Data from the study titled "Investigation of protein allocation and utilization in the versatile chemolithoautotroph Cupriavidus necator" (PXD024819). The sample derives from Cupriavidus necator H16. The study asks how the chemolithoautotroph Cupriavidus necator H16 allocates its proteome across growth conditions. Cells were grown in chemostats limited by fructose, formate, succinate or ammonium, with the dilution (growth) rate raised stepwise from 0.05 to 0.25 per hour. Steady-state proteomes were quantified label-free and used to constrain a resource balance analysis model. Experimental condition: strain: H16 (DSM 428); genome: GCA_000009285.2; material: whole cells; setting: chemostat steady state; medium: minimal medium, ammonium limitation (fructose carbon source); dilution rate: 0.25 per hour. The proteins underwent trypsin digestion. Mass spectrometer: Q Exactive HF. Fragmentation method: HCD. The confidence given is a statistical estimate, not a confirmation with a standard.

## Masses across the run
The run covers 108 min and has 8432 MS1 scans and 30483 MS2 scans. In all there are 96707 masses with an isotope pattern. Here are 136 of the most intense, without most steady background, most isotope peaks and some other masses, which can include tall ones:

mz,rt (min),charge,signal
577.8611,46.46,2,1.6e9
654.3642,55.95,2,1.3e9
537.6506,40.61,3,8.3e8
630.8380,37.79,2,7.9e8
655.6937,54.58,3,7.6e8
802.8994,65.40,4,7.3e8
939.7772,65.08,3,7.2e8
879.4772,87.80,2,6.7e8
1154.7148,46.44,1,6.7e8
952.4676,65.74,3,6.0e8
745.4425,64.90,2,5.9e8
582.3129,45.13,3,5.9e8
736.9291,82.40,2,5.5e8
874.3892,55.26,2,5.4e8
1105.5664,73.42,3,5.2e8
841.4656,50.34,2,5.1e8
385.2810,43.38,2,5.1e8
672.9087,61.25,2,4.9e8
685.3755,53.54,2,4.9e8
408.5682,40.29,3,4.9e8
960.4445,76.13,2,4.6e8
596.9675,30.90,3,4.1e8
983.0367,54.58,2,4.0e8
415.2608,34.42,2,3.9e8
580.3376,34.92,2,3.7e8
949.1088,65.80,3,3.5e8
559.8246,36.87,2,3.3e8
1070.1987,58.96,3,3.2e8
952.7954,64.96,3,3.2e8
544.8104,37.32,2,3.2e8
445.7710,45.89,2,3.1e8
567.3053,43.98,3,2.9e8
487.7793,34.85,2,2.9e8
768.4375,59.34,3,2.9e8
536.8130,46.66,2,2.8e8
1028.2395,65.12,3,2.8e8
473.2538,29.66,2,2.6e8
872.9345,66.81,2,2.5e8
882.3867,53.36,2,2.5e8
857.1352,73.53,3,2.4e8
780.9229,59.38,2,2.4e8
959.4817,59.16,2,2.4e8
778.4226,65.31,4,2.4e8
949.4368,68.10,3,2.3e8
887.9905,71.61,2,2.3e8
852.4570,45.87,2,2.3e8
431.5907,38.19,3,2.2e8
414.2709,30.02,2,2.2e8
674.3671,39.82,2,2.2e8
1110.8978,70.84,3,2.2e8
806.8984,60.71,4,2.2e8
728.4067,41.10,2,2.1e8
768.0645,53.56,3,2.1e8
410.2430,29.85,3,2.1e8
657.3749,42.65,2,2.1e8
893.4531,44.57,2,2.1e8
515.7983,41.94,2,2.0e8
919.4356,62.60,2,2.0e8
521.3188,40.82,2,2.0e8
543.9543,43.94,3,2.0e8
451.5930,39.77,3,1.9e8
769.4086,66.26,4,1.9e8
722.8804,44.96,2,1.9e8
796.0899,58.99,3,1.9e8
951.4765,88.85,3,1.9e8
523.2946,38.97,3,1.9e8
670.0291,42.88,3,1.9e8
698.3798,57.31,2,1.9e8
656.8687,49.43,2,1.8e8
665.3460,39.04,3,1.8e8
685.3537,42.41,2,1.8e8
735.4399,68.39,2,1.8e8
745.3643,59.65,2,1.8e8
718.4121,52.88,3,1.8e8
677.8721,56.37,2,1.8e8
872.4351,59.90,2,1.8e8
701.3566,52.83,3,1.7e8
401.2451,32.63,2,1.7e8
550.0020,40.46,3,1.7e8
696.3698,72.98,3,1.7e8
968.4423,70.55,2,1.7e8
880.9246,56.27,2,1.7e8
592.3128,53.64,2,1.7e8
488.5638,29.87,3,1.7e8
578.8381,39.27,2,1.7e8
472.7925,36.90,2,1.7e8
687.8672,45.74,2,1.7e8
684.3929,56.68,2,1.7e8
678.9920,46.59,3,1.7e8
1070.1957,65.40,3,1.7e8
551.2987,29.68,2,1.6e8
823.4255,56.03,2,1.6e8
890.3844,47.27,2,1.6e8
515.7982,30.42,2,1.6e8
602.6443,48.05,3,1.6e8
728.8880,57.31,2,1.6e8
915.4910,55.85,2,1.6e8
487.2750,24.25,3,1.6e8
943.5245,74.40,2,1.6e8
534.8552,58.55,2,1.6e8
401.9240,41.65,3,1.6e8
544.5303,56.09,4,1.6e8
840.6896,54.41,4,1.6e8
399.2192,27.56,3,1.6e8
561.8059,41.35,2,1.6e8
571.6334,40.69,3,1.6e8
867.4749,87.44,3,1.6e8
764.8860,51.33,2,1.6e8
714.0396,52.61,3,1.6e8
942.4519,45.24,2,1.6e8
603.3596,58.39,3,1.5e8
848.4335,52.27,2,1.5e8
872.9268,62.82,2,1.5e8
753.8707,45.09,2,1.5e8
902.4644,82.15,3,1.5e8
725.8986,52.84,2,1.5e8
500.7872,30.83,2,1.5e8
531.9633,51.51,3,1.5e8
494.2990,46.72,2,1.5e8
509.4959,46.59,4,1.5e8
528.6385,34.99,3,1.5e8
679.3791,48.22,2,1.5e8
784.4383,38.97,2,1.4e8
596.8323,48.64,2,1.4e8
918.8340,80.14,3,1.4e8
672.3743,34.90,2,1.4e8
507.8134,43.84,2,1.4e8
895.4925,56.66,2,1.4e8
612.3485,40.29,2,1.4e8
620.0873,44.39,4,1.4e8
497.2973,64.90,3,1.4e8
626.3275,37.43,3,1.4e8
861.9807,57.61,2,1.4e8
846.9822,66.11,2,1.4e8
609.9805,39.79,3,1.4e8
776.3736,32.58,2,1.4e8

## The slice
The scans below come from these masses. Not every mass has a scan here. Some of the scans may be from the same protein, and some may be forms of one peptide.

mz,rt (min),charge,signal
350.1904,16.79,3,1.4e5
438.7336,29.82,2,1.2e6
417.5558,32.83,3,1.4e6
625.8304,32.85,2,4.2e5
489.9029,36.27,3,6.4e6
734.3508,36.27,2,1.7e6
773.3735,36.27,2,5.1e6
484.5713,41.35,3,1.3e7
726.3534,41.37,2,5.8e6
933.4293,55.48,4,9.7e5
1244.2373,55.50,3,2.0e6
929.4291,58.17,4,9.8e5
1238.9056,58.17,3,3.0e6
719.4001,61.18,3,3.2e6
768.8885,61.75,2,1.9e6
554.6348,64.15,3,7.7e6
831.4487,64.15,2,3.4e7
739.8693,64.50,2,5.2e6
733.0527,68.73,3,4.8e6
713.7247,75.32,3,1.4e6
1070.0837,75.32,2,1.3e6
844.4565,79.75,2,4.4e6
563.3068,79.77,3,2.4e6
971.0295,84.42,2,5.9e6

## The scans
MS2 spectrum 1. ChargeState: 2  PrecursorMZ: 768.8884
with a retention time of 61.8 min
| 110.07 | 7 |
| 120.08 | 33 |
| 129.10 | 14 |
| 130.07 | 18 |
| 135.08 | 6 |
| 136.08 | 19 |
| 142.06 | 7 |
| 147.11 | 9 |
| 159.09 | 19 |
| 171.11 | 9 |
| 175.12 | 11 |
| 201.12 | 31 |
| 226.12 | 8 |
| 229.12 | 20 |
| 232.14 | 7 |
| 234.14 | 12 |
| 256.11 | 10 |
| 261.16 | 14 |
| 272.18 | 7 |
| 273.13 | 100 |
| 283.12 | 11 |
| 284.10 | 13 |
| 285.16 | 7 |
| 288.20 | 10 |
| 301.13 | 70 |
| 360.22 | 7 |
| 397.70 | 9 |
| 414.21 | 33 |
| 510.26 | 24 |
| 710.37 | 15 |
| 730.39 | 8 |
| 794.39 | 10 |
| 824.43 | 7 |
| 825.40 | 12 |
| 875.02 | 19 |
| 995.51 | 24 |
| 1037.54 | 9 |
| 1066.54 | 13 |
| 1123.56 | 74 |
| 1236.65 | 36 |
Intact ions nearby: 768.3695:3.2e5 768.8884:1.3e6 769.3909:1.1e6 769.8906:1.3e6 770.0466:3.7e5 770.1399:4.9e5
Candidate: NWIGAGLDSIFESK - secure, 99%
Ions assigned:
120.08: F immonium
129.10: y(1)-H2O
147.11: y(1)
159.09: W immonium
171.11: internal-IG
201.12: internal-SI
229.12: internal-LD
234.14: y(2)
273.13: a(2)
283.12: b(2)-H2O
284.10: b(2)-NH3
301.13: b(2)
414.21: b(3)
510.26: y(4)
710.37: y(6)
825.40: y(7)
995.51: y(9)
1066.54: y(10)
1123.56: y(11)
1236.65: y(12)

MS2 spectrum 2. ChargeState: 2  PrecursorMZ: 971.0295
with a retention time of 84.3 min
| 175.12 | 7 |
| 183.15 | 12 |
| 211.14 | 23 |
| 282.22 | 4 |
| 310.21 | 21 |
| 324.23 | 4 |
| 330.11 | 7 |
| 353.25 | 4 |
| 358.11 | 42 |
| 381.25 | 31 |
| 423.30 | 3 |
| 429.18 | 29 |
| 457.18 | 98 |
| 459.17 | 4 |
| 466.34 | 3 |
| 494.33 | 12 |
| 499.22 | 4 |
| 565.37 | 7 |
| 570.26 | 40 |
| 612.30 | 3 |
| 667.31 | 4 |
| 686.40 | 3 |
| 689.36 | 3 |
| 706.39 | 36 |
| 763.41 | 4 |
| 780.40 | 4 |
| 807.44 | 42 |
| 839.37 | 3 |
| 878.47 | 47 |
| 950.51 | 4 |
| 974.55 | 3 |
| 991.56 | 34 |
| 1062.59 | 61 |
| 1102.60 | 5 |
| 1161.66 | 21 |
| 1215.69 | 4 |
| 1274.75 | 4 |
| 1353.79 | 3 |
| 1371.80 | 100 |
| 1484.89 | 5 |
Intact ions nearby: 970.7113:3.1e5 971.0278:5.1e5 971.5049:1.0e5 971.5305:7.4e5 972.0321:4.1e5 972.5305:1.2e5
Candidate: C[+39.9949]DVVLPLVAIATPATYVR - favoured, 70%
Ions assigned:
175.12: y(1)
183.15: internal-LP-CO
211.14: internal-LP
310.21: internal-VLP
324.23: internal-LPL
330.11: a(3)
358.11: b(3)
381.25: internal-PLVA
423.30: internal-VLPL
429.18: a(4)
457.18: b(4)
494.33: internal-PLVAI
565.37: internal-PLVAIA
570.26: b(5)
667.31: b(6)
686.40: y(13)(2+)
689.36: y(6)-NH3
706.39: y(6)
780.40: b(7)
807.44: y(7)
878.47: y(8)
950.51: b(9)
991.56: y(9)
1062.59: y(10)
1161.66: y(11)
1274.75: y(12)
1353.79: y(13)-H2O
1371.80: y(13)
1484.89: y(14)

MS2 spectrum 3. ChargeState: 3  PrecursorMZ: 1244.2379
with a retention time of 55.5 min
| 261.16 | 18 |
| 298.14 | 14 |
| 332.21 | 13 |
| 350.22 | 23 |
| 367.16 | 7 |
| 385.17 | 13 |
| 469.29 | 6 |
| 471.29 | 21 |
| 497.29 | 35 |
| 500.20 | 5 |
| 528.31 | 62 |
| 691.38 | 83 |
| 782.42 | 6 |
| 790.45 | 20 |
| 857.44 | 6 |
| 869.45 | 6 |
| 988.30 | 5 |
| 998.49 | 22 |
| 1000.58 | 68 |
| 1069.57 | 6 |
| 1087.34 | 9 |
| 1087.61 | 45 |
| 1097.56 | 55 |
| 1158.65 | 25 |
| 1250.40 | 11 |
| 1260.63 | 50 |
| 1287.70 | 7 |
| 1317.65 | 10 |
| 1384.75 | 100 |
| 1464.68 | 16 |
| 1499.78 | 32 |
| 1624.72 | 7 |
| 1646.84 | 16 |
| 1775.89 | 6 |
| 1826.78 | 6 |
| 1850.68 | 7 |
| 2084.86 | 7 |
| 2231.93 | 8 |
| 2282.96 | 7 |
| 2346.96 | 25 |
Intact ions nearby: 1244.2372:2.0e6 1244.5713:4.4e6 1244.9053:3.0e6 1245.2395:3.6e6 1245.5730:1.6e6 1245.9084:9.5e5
Candidate: HLVFPSTSEVYGM[+15.9949]C[+57.0215]SDEEFDPEASPLVYGPINK - secure, 99%
Ions assigned:
261.16: y(2)
298.14: internal-PEA
332.21: b(3)-H2O
350.22: b(3)
385.17: internal-PEAS
469.29: a(4)
471.29: y(4)
497.29: b(4)
528.31: y(5)
691.38: y(6)
782.42: b(7)
790.45: y(7)
869.45: b(8)
998.49: b(9)
1000.58: y(9)
1069.57: a(10)
1087.61: y(10)
1097.56: b(10)
1158.65: y(11)
1260.63: b(11)
1287.70: y(12)
1317.65: b(12)
1384.75: y(13)
1464.68: b(13)
1499.78: y(14)
1624.72: b(14)
1646.84: y(15)
1775.89: y(16)
1826.78: b(16)
2084.86: b(18)
2231.93: b(19)
2282.96: b(20)-CH4SO
2346.96: b(20)

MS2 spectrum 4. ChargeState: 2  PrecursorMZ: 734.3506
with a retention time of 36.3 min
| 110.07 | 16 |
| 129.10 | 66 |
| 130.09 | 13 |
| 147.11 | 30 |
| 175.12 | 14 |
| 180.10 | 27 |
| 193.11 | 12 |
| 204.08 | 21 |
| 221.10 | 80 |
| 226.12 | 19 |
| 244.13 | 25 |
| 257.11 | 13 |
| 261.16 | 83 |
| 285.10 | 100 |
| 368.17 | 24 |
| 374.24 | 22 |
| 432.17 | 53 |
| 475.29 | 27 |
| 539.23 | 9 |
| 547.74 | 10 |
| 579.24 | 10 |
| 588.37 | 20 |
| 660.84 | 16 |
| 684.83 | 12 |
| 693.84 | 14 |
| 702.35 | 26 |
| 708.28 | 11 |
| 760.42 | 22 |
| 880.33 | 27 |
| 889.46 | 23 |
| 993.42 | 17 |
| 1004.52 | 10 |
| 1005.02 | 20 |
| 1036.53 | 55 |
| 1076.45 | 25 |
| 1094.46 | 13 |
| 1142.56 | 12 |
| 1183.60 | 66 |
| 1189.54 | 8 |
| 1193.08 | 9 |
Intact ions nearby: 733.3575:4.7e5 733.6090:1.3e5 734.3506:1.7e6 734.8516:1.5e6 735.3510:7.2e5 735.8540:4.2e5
Candidate: M[+15.9949]HFFEGDITINK - secure, 99%
Ions assigned:
110.07: H immonium
129.10: y(1)-H2O
130.09: y(1)-NH3
147.11: y(1)
221.10: b(2)-CH4SO
244.13: y(2)-NH3
257.11: a(2)
261.16: y(2)
285.10: b(2)
368.17: b(3)-CH4SO
374.24: y(3)
432.17: b(3)
475.29: y(4)
547.74: b(9)(2+)
579.24: b(4)
588.37: y(5)
660.84: y(11)(2+)
702.35: precursor-CH4SO(2+)
708.28: b(5)
760.42: y(7)
880.33: b(7)
889.46: y(8)
993.42: b(8)
1036.53: y(9)
1076.45: b(9)-H2O
1094.46: b(9)
1183.60: y(10)
1189.54: b(10)-H2O

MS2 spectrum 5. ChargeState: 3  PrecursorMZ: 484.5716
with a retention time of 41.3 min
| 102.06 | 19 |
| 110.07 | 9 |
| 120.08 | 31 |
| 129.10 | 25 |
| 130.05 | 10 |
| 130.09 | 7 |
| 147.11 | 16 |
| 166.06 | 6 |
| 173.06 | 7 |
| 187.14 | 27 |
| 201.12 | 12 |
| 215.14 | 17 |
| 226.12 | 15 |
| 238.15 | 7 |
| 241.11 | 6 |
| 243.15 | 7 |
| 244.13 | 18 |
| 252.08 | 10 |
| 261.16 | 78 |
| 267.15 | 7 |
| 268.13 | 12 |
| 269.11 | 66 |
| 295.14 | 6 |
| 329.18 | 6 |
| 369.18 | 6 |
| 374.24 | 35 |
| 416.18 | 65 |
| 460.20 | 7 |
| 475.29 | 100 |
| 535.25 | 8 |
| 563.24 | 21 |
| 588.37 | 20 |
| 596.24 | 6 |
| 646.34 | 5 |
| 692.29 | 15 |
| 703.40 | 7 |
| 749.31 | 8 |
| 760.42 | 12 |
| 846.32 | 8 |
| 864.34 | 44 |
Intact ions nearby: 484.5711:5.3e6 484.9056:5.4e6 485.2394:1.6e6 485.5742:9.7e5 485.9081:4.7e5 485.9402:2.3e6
Relative to scan 4, this peptide measures about 15.99 Da lighter. The peaks in common include that scan's y(1), y(2), y(3), y(4), y(5) and y(7). Moved by the same mass: that scan's b(2) to 269.11, b(3) to 416.18, b(4) to 563.24, b(5) to 692.29, b(7) to 864.34.
Candidate: MHFFEGDITINK - secure, 99%
Ions assigned:
102.06: E immonium
110.07: H immonium
120.08: F immonium
129.10: y(1)-H2O
130.09: y(1)-NH3
147.11: y(1)
173.06: internal-GD
187.14: internal-IT-CO
215.14: internal-IT
238.15: y(4)(2+)
241.11: a(2)
243.15: y(2)-H2O
244.13: y(2)-NH3
261.16: y(2)
267.15: internal-FF-CO
269.11: b(2)
295.14: internal-FF
329.18: internal-TIN
374.24: y(3)
416.18: b(3)
475.29: y(4)
535.25: a(4)
563.24: b(4)
588.37: y(5)
692.29: b(5)
703.40: y(6)
749.31: b(6)
760.42: y(7)
846.32: b(7)-H2O
864.34: b(7)

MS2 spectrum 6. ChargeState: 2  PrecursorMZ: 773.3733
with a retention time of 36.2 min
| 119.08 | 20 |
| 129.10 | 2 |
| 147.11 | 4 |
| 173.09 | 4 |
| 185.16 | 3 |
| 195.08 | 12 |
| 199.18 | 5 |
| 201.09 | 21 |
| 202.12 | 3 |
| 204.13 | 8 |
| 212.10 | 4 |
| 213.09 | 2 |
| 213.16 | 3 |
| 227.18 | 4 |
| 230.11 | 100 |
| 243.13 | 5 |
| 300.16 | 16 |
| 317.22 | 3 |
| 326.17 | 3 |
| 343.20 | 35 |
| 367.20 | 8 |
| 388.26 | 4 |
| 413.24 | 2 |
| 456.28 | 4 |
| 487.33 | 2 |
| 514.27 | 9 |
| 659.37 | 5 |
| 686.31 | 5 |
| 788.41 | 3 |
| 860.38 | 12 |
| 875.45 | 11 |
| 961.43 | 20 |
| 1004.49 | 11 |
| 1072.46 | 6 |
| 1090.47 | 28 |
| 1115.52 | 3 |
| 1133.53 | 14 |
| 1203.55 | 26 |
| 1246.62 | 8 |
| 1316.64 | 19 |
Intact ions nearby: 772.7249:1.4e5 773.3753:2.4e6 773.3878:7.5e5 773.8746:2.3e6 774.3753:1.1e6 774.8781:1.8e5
Candidate: TQIIETSSGDFYGK - secure, 99%
Ions assigned:
129.10: y(1)-H2O
147.11: y(1)
199.18: internal-II-CO
202.12: a(2)
204.13: y(2)
212.10: b(2)-H2O
213.09: b(2)-NH3
227.18: internal-II
230.11: b(2)
243.13: internal-IE
326.17: b(3)-NH3
343.20: b(3)
367.20: y(3)
456.28: b(4)
514.27: y(4)
686.31: y(6)
860.38: y(8)
961.43: y(9)
1072.46: y(10)-H2O
1090.47: y(10)
1203.55: y(11)
1316.64: y(12)

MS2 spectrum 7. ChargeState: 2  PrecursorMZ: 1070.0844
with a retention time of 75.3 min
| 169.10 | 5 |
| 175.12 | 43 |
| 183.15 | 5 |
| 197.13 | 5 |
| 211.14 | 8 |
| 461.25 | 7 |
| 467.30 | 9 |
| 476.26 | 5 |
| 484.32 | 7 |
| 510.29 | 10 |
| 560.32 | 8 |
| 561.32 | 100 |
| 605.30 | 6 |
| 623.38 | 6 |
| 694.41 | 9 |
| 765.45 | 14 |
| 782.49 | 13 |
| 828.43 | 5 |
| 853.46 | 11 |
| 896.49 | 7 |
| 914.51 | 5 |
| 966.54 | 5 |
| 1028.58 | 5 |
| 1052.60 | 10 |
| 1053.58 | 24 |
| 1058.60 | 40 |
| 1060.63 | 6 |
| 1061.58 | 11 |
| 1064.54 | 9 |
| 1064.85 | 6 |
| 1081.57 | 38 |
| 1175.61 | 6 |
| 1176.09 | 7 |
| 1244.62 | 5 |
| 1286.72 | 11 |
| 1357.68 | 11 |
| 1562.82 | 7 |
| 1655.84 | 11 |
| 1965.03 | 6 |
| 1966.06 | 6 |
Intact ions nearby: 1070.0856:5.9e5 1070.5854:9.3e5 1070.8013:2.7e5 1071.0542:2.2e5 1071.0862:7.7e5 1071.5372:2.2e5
Candidate: [-17.0265]-QPLRVFELDFEANLPIVR - probable, 90%
Ions assigned:
175.12: y(1)
183.15: internal-PL-CO
211.14: internal-PL
461.25: b(4)-NH3
467.30: y(4)-NH3
484.32: y(4)
560.32: b(5)-NH3
782.49: y(7)
828.43: b(14)(2+)
853.46: b(7)
966.54: b(8)
1058.60: y(9)
1061.58: precursor-NH3(2+)
1064.54: b(9)-NH3
1081.57: b(9)
1286.72: y(11)
1357.68: b(11)
1562.82: y(13)
1655.84: b(14)

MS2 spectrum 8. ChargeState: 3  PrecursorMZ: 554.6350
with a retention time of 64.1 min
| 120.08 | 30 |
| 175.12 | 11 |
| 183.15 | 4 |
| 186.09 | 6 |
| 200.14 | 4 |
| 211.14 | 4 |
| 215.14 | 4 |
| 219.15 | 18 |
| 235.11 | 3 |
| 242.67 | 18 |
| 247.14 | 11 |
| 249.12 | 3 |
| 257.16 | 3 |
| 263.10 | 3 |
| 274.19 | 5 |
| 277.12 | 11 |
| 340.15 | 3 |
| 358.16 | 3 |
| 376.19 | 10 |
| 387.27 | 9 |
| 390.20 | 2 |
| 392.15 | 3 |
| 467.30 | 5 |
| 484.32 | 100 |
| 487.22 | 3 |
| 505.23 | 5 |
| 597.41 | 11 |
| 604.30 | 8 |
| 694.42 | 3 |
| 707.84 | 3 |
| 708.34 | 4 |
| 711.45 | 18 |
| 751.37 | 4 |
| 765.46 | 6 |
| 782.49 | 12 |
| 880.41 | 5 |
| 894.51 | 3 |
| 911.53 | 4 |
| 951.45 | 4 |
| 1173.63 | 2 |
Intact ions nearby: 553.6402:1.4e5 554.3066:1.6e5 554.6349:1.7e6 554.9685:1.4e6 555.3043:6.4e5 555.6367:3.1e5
Compared with scan 7, the neutral mass is about 477.27 Da lighter. Shared peaks include scan 7's y(1), y(4) and y(7). Shifted by that mass: that scan's b(7) to 376.19 (b(3) here), b(9) to 604.30 (b(5) here), b(11) to 880.41 (b(7) here).
Candidate: VFELDFEANLPIVR - secure, 99%
Ions assigned:
120.08: F immonium
175.12: y(1)
183.15: internal-LP-CO
186.09: internal-AN
211.14: internal-LP
219.15: a(2)
235.11: internal-DF-CO
242.67: y(4)(2+)
247.14: b(2)
249.12: internal-FE-CO
257.16: y(2)-NH3
263.10: internal-DF
274.19: y(2)
277.12: internal-FE
340.15: internal-ELD-H2O
358.16: internal-ELD
376.19: b(3)
387.27: y(3)
390.20: internal-FEL
392.15: internal-DFE
467.30: y(4)-NH3
484.32: y(4)
505.23: internal-FELD
597.41: y(5)
604.30: b(5)
694.42: y(6)-NH3
711.45: y(6)
751.37: b(6)
765.46: y(7)-NH3
782.49: y(7)
880.41: b(7)
894.51: y(8)-NH3
911.53: y(8)
951.45: b(8)
1173.63: y(10)

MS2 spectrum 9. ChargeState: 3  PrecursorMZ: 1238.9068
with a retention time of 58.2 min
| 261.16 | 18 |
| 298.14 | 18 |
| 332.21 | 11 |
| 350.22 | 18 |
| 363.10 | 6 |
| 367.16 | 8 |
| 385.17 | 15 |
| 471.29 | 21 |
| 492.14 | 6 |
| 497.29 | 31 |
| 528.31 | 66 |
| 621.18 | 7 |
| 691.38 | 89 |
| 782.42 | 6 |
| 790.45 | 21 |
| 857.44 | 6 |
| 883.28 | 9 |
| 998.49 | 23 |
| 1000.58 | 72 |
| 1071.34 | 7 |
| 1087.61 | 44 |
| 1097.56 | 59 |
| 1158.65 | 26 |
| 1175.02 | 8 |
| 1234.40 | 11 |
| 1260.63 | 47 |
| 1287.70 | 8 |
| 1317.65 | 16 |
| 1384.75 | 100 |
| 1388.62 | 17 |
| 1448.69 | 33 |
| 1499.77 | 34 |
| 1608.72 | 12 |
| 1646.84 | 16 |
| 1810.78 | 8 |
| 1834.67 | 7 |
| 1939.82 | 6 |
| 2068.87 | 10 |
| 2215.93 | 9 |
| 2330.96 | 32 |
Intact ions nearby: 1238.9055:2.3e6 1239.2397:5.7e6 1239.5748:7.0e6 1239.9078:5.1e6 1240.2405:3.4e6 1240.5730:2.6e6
Compared with scan 3, this peptide measures about 15.99 Da lighter. Shared peaks include scan 3's y(7), y(9), y(10), y(11), y(12), y(13), y(14) and y(15). Moved by the same mass: that scan's b(13) to 1448.69, b(14) to 1608.72, b(16) to 1810.78, b(18) to 2068.87, b(19) to 2215.93.
Candidate: HLVFPSTSEVYGMC[+57.0215]SDEEFDPEASPLVYGPINK - secure, 99%
Ions assigned:
261.16: y(2)
298.14: internal-PEA
332.21: b(3)-H2O
350.22: b(3)
363.10: internal-C[+57.0215]SD
385.17: internal-PEAS
471.29: y(4)
492.14: internal-C[+57.0215]SDE
497.29: b(4)
528.31: y(5)
691.38: y(6)
782.42: b(7)
790.45: y(7)
998.49: b(9)
1000.58: y(9)
1087.61: y(10)
1097.56: b(10)
1158.65: y(11)
1260.63: b(11)
1287.70: y(12)
1317.65: b(12)
1384.75: y(13)
1448.69: b(13)
1499.77: y(14)
1608.72: b(14)
1646.84: y(15)
1810.78: b(16)
1939.82: b(17)
2068.87: b(18)
2215.93: b(19)
2330.96: b(20)

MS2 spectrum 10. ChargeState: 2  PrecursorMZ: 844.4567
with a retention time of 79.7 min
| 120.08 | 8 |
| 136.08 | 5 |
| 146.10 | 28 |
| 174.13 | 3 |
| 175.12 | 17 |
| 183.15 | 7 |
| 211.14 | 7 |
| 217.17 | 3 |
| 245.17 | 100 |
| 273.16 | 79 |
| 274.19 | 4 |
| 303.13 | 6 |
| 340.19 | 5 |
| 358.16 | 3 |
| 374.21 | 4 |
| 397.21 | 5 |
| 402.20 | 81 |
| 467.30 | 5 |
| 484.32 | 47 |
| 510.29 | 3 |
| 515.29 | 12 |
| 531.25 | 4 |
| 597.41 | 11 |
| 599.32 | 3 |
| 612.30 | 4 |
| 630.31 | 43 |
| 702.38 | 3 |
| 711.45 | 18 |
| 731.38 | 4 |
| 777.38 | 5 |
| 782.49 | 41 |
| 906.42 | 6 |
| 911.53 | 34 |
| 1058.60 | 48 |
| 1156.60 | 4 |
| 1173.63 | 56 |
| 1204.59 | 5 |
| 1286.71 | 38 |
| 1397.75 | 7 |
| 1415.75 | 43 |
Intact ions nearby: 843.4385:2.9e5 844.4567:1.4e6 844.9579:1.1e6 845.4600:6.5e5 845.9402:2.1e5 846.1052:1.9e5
Compared with scan 8, this peptide measures about 26.02 Da heavier. Shared peaks include that scan's y(1), y(2), y(4), y(5), y(6), y(7), y(8) and y(10). Moved by the same mass: that scan's b(2) to 273.16, b(3) to 402.20, b(5) to 630.31, b(6) to 777.38, b(7) to 906.42.
Candidate: [+26.0157]-VFELDFEANLPIVR - probable, 85%
Ions assigned:
120.08: F immonium
175.12: y(1)
183.15: internal-LP-CO
211.14: internal-LP
245.17: a(2)
273.16: b(2)
274.19: y(2)
358.16: internal-ELD
374.21: a(3)
402.20: b(3)
467.30: y(4)-NH3
484.32: y(4)
515.29: b(4)
597.41: y(5)
612.30: b(5)-H2O
630.31: b(5)
711.45: y(6)
777.38: b(6)
782.49: y(7)
906.42: b(7)
911.53: y(8)
1058.60: y(9)
1156.60: y(10)-NH3
1173.63: y(10)
1204.59: b(10)
1286.71: y(11)
1397.75: y(12)-H2O
1415.75: y(12)

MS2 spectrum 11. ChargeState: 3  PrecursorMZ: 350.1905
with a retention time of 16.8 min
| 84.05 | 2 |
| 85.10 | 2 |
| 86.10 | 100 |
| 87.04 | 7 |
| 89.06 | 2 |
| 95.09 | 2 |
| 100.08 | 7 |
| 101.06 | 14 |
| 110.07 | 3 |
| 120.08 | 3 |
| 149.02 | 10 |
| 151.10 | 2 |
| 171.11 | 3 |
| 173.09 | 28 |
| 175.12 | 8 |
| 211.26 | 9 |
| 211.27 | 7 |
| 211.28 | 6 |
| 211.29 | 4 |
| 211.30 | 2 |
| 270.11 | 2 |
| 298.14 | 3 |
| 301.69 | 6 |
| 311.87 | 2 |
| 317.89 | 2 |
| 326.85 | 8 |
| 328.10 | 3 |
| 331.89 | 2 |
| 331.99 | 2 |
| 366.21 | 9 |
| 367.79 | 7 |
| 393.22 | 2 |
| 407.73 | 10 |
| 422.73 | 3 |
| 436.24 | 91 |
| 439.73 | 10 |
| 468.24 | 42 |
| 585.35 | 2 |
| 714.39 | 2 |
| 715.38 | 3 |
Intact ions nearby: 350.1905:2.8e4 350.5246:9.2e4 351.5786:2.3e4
Candidate: IGM[+15.9949]EASLRR - secure, 99%
Ions assigned:
84.05: E-H2O immonium
86.10: L/I immonium
171.11: b(2)
175.12: y(1)
301.69: y(5)(2+)
366.21: y(6)(2+)
407.73: y(7)-CH4SO(2+)
436.24: y(8)-CH4SO(2+)
439.73: y(7)(2+)
468.24: y(8)(2+)
585.35: y(5)-NH3
714.39: y(6)-NH3

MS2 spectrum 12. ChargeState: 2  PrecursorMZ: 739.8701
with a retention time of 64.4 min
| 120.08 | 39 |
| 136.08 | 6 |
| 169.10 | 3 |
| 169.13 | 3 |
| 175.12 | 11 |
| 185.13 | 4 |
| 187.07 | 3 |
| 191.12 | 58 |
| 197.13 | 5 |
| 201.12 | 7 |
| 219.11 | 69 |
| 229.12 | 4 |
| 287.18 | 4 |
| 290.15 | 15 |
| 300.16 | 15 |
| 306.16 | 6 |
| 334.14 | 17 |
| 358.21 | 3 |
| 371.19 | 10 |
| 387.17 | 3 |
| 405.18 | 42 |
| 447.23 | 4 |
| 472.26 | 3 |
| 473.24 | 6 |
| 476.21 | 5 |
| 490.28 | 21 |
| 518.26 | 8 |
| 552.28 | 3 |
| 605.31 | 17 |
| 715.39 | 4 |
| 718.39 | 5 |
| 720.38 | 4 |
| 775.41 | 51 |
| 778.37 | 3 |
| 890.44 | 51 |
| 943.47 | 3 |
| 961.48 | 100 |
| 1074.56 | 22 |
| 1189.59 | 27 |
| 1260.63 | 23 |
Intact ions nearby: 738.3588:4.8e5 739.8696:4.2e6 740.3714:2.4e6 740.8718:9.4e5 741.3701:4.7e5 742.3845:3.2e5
Candidate: AFADIADGIDALMR - secure, 99%
Ions assigned:
120.08: F immonium
175.12: y(1)
185.13: internal-IA
187.07: internal-AD
191.12: a(2)
201.12: internal-DI-CO
219.11: b(2)
229.12: internal-DI
290.15: b(3)
300.16: internal-ADI
306.16: y(2)
334.14: internal-FAD
371.19: internal-ADIA
387.17: b(4)-H2O
405.18: b(4)
447.23: internal-FADI
490.28: y(4)
518.26: b(5)
605.31: y(5)
718.39: y(6)
775.41: y(7)
890.44: y(8)
943.47: y(9)-H2O
961.48: y(9)
1074.56: y(10)
1189.59: y(11)
1260.63: y(12)

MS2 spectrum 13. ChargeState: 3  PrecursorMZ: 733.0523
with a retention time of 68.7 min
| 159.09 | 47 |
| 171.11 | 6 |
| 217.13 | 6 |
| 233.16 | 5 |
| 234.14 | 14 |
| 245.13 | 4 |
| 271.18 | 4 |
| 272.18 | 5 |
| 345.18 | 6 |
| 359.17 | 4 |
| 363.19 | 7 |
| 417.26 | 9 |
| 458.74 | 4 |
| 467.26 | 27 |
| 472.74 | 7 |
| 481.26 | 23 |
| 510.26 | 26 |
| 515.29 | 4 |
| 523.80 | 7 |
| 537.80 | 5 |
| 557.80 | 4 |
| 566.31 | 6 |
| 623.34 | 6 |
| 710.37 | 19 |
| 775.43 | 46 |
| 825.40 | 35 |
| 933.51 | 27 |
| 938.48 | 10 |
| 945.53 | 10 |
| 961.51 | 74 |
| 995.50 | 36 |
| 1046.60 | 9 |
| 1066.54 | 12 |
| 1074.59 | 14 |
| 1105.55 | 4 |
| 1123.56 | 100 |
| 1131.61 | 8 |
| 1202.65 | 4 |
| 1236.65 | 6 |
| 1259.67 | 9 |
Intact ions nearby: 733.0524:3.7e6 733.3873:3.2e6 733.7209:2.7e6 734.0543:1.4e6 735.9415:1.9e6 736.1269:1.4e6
Against scan 1, this peptide measures about 660.37 Da heavier. Shared peaks include scan 1's y(2), y(4), y(6), y(7), y(9), y(10), y(11) and y(12). Moved by the same mass: scan 1's b(2) to 961.51 (b(7) here), b(3) to 1074.59 (b(8) here).
Candidate: LFRPFNWIGAGLDSIFESK - secure, 99%
Ions assigned:
159.09: W immonium
171.11: internal-IG
217.13: internal-PF-CO
233.16: a(2)
234.14: y(2)
245.13: internal-PF
345.18: y(3)-H2O
359.17: internal-PFN
363.19: y(3)
417.26: b(3)
472.74: b(7)-NH3(2+)
481.26: b(7)(2+)
510.26: y(4)
537.80: b(8)(2+)
557.80: b(9)-NH3(2+)
566.31: b(9)(2+)
623.34: y(5)
710.37: y(6)
775.43: b(6)
825.40: y(7)
933.51: a(7)
938.48: y(8)
961.51: b(7)
995.50: y(9)
1046.60: a(8)
1066.54: y(10)
1074.59: b(8)
1105.55: y(11)-H2O
1123.56: y(11)
1131.61: b(9)
1202.65: b(10)
1236.65: y(12)
1259.67: b(11)

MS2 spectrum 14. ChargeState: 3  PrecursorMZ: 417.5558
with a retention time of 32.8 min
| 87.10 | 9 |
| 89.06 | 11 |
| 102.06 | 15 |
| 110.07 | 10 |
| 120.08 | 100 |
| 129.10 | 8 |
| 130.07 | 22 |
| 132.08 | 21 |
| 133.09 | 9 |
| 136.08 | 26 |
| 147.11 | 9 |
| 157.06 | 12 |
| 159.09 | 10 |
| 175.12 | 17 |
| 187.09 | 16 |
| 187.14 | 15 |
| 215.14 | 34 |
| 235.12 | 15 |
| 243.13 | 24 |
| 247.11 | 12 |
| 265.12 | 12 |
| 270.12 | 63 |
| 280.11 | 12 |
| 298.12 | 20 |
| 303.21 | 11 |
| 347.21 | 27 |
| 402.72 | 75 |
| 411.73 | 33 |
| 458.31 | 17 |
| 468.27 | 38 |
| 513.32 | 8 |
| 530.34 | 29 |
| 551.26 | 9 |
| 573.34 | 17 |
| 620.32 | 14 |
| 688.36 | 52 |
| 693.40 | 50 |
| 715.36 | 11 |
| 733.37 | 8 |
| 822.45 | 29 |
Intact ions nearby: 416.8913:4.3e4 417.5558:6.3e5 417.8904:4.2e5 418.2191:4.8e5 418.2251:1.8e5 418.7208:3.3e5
Candidate: EWIEYNIRK - secure, 99%
Ions assigned:
102.06: a(1)
129.10: y(1)-H2O
136.08: Y immonium
147.11: y(1)
159.09: W immonium
215.14: internal-IE-CO
243.13: internal-IE
298.12: b(2)-H2O
303.21: y(2)
347.21: y(5)(2+)
402.72: y(6)-H2O(2+)
411.73: y(6)(2+)
468.27: y(7)(2+)
513.32: y(4)-NH3
530.34: y(4)
693.40: y(5)
822.45: y(6)

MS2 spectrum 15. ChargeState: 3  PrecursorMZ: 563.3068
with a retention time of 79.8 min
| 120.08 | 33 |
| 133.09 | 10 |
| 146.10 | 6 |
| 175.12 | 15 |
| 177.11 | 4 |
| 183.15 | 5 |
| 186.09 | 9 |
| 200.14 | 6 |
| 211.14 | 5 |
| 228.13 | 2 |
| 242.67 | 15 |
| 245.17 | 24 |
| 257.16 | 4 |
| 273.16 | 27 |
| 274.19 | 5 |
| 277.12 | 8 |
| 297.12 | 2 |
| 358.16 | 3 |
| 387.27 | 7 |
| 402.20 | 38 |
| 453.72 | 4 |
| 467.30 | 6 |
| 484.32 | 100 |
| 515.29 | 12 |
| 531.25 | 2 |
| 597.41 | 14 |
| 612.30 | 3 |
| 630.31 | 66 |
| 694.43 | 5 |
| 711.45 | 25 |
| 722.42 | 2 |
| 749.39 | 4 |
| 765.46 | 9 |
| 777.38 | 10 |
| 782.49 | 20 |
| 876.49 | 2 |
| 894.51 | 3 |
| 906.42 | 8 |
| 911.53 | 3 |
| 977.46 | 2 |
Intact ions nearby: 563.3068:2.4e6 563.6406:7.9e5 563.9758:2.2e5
The same neutral mass as scan 10, at another charge and at about the same time. Shared peaks include scan 10's b(7), y(1), y(2), y(4), y(5), y(6), y(7) and y(8).
Candidate: [+26.0157]-VFELDFEANLPIVR - probable, 90%
Ions assigned:
120.08: F immonium
175.12: y(1)
183.15: internal-LP-CO
186.09: internal-AN
200.14: internal-NL-CO
211.14: internal-LP
228.13: internal-NL
242.67: y(4)(2+)
245.17: a(2)
257.16: y(2)-NH3
273.16: b(2)
274.19: y(2)
277.12: internal-FE
358.16: internal-ELD
387.27: y(3)
402.20: b(3)
467.30: y(4)-NH3
484.32: y(4)
515.29: b(4)
597.41: y(5)
612.30: b(5)-H2O
630.31: b(5)
694.43: y(6)-NH3
711.45: y(6)
749.39: a(6)
765.46: y(7)-NH3
777.38: b(6)
782.49: y(7)
894.51: y(8)-NH3
906.42: b(7)
911.53: y(8)
977.46: b(8)

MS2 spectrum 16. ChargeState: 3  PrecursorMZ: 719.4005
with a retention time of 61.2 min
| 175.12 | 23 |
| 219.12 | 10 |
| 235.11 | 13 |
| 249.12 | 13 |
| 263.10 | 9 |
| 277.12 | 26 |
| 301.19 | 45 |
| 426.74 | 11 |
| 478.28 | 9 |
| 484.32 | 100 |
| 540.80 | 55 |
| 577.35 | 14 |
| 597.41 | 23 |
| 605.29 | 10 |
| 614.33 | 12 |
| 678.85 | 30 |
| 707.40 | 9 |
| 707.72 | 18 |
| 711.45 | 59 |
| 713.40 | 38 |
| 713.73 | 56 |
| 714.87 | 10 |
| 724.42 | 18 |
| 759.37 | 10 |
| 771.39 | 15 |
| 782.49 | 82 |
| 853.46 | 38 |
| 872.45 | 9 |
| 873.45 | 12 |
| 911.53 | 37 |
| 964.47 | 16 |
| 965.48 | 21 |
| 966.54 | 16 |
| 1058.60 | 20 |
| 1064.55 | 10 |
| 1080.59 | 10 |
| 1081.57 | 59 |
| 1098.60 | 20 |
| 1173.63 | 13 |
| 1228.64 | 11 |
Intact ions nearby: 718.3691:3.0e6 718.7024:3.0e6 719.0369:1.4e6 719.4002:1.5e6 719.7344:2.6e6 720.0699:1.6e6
Compared with scan 7, this peptide measures about 17.03 Da heavier. Recurring here: that scan's y(1), y(4), y(7) and y(9). Shifted by that mass: scan 7's b(9) to 1098.60.
Candidate: QPLRVFELDFEANLPIVR - probable, 90%
Ions assigned:
175.12: y(1)
235.11: internal-DF-CO
263.10: internal-DF
426.74: b(7)-H2O(2+)
478.28: b(4)-NH3
484.32: y(4)
540.80: b(9)-H2O(2+)
577.35: b(5)-NH3
597.41: y(5)
614.33: b(10)-H2O(2+)
678.85: b(11)-H2O(2+)
711.45: y(6)
713.40: precursor-H2O(3+)
713.73: precursor-NH3(3+)
724.42: b(6)-NH3
771.39: b(13)-H2O(2+)
782.49: y(7)
853.46: b(7)-NH3
911.53: y(8)
966.54: b(8)-NH3
1058.60: y(9)
1080.59: b(9)-H2O
1081.57: b(9)-NH3
1098.60: b(9)
1173.63: y(10)
1228.64: b(10)-NH3
Likely co-fragmented peptide: FETNIPGIFAVGDINTYPGK, 3+, precursor 718.37. Ions: b(2) 277.12, y(3) 301.19, b(5) 605.29, b(7) 759.37, b(8) 872.45, y(9) 964.47

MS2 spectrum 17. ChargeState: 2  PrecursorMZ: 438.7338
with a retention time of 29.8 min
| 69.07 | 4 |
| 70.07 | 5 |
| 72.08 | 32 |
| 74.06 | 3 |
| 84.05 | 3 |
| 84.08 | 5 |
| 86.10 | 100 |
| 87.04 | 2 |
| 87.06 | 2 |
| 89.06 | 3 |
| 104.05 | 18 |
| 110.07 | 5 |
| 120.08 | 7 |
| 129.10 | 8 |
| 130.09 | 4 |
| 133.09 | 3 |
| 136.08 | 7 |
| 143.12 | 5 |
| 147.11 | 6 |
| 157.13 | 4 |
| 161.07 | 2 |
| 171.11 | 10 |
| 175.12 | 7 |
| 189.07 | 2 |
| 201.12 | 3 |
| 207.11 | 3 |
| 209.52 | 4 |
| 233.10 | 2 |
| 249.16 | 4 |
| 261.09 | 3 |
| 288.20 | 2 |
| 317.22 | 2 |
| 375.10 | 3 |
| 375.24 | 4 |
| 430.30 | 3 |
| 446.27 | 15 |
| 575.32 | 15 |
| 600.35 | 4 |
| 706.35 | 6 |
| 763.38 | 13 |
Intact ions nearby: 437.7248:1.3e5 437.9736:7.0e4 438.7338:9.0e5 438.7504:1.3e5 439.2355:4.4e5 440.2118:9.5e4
Candidate: IGMEASLR - secure, 99%
Ions assigned:
84.05: E-H2O immonium
86.10: L/I immonium
104.05: M immonium
143.12: a(2)
161.07: internal-GM-CO
171.11: b(2)
175.12: y(1)
189.07: internal-GM
201.12: internal-SL
233.10: internal-ME-CO
261.09: internal-ME
288.20: y(2)
375.24: y(3)
446.27: y(4)
575.32: y(5)
706.35: y(6)
763.38: y(7)

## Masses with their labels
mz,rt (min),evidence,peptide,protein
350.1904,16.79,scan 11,IGM[+15.9949]EASLRR,Bifunctional UDP-4-keto-pentose/UDP-xylose synthase (Q0KBR1)
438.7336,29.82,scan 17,IGMEASLR,Bifunctional UDP-4-keto-pentose/UDP-xylose synthase (Q0KBR1)
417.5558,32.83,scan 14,EWIEYNIRK,Bifunctional UDP-4-keto-pentose/UDP-xylose synthase (Q0KBR1)
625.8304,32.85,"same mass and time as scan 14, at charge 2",EWIEYNIRK,Bifunctional UDP-4-keto-pentose/UDP-xylose synthase (Q0KBR1)
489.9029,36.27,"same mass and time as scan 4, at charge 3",M[+15.9949]HFFEGDITINK,Bifunctional UDP-4-keto-pentose/UDP-xylose synthase (Q0KBR1)
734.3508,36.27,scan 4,M[+15.9949]HFFEGDITINK,Bifunctional UDP-4-keto-pentose/UDP-xylose synthase (Q0KBR1)
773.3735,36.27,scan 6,TQIIETSSGDFYGK,Bifunctional UDP-4-keto-pentose/UDP-xylose synthase (Q0KBR1)
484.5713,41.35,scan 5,MHFFEGDITINK,Bifunctional UDP-4-keto-pentose/UDP-xylose synthase (Q0KBR1)
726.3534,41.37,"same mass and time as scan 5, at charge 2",MHFFEGDITINK,Bifunctional UDP-4-keto-pentose/UDP-xylose synthase (Q0KBR1)
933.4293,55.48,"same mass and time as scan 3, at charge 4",HLVFPSTSEVYGM[+15.9949]C[+57.0215]SDEEFDPEASPLVYGPINK,Bifunctional UDP-4-keto-pentose/UDP-xylose synthase (Q0KBR1)
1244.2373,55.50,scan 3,HLVFPSTSEVYGM[+15.9949]C[+57.0215]SDEEFDPEASPLVYGPINK,Bifunctional UDP-4-keto-pentose/UDP-xylose synthase (Q0KBR1)
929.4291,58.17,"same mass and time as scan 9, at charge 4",HLVFPSTSEVYGMC[+57.0215]SDEEFDPEASPLVYGPINK,Bifunctional UDP-4-keto-pentose/UDP-xylose synthase (Q0KBR1)
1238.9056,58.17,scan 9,HLVFPSTSEVYGMC[+57.0215]SDEEFDPEASPLVYGPINK,Bifunctional UDP-4-keto-pentose/UDP-xylose synthase (Q0KBR1)
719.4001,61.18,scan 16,QPLRVFELDFEANLPIVR,Bifunctional UDP-4-keto-pentose/UDP-xylose synthase (Q0KBR1)
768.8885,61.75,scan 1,NWIGAGLDSIFESK,Bifunctional UDP-4-keto-pentose/UDP-xylose synthase (Q0KBR1)
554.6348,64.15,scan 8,VFELDFEANLPIVR,Bifunctional UDP-4-keto-pentose/UDP-xylose synthase (Q0KBR1)
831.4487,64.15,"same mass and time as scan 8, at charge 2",VFELDFEANLPIVR,Bifunctional UDP-4-keto-pentose/UDP-xylose synthase (Q0KBR1)
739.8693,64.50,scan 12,AFADIADGIDALMR,Bifunctional UDP-4-keto-pentose/UDP-xylose synthase (Q0KBR1)
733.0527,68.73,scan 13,LFRPFNWIGAGLDSIFESK,Bifunctional UDP-4-keto-pentose/UDP-xylose synthase (Q0KBR1)
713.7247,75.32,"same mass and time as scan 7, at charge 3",[-17.0265]-QPLRVFELDFEANLPIVR,Bifunctional UDP-4-keto-pentose/UDP-xylose synthase (Q0KBR1)
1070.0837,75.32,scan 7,[-17.0265]-QPLRVFELDFEANLPIVR,Bifunctional UDP-4-keto-pentose/UDP-xylose synthase (Q0KBR1)
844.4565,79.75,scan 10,[+26.0157]-VFELDFEANLPIVR,Bifunctional UDP-4-keto-pentose/UDP-xylose synthase (Q0KBR1)
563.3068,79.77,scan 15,[+26.0157]-VFELDFEANLPIVR,Bifunctional UDP-4-keto-pentose/UDP-xylose synthase (Q0KBR1)
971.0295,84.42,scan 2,C[+39.9949]DVVLPLVAIATPATYVR (uncertain),"Bifunctional UDP-4-keto-pentose/UDP-xylose synthase (Q0KBR1), if the peptide is right"

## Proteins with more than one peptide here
- Scans 1, 3, 4, 5, 6, 7, 8, 9, 10, 11, 12, 13, 14, 15, 16 and 17: 11 peptides of Bifunctional UDP-4-keto-pentose/UDP-xylose synthase (H16_A1425, Q0KBR1). These scans cover residues 50-70, 89-106, 114-146, 175-193, 224-237, 286-299 and 324-332 of its 351 residues. Scan 2 may belong here too.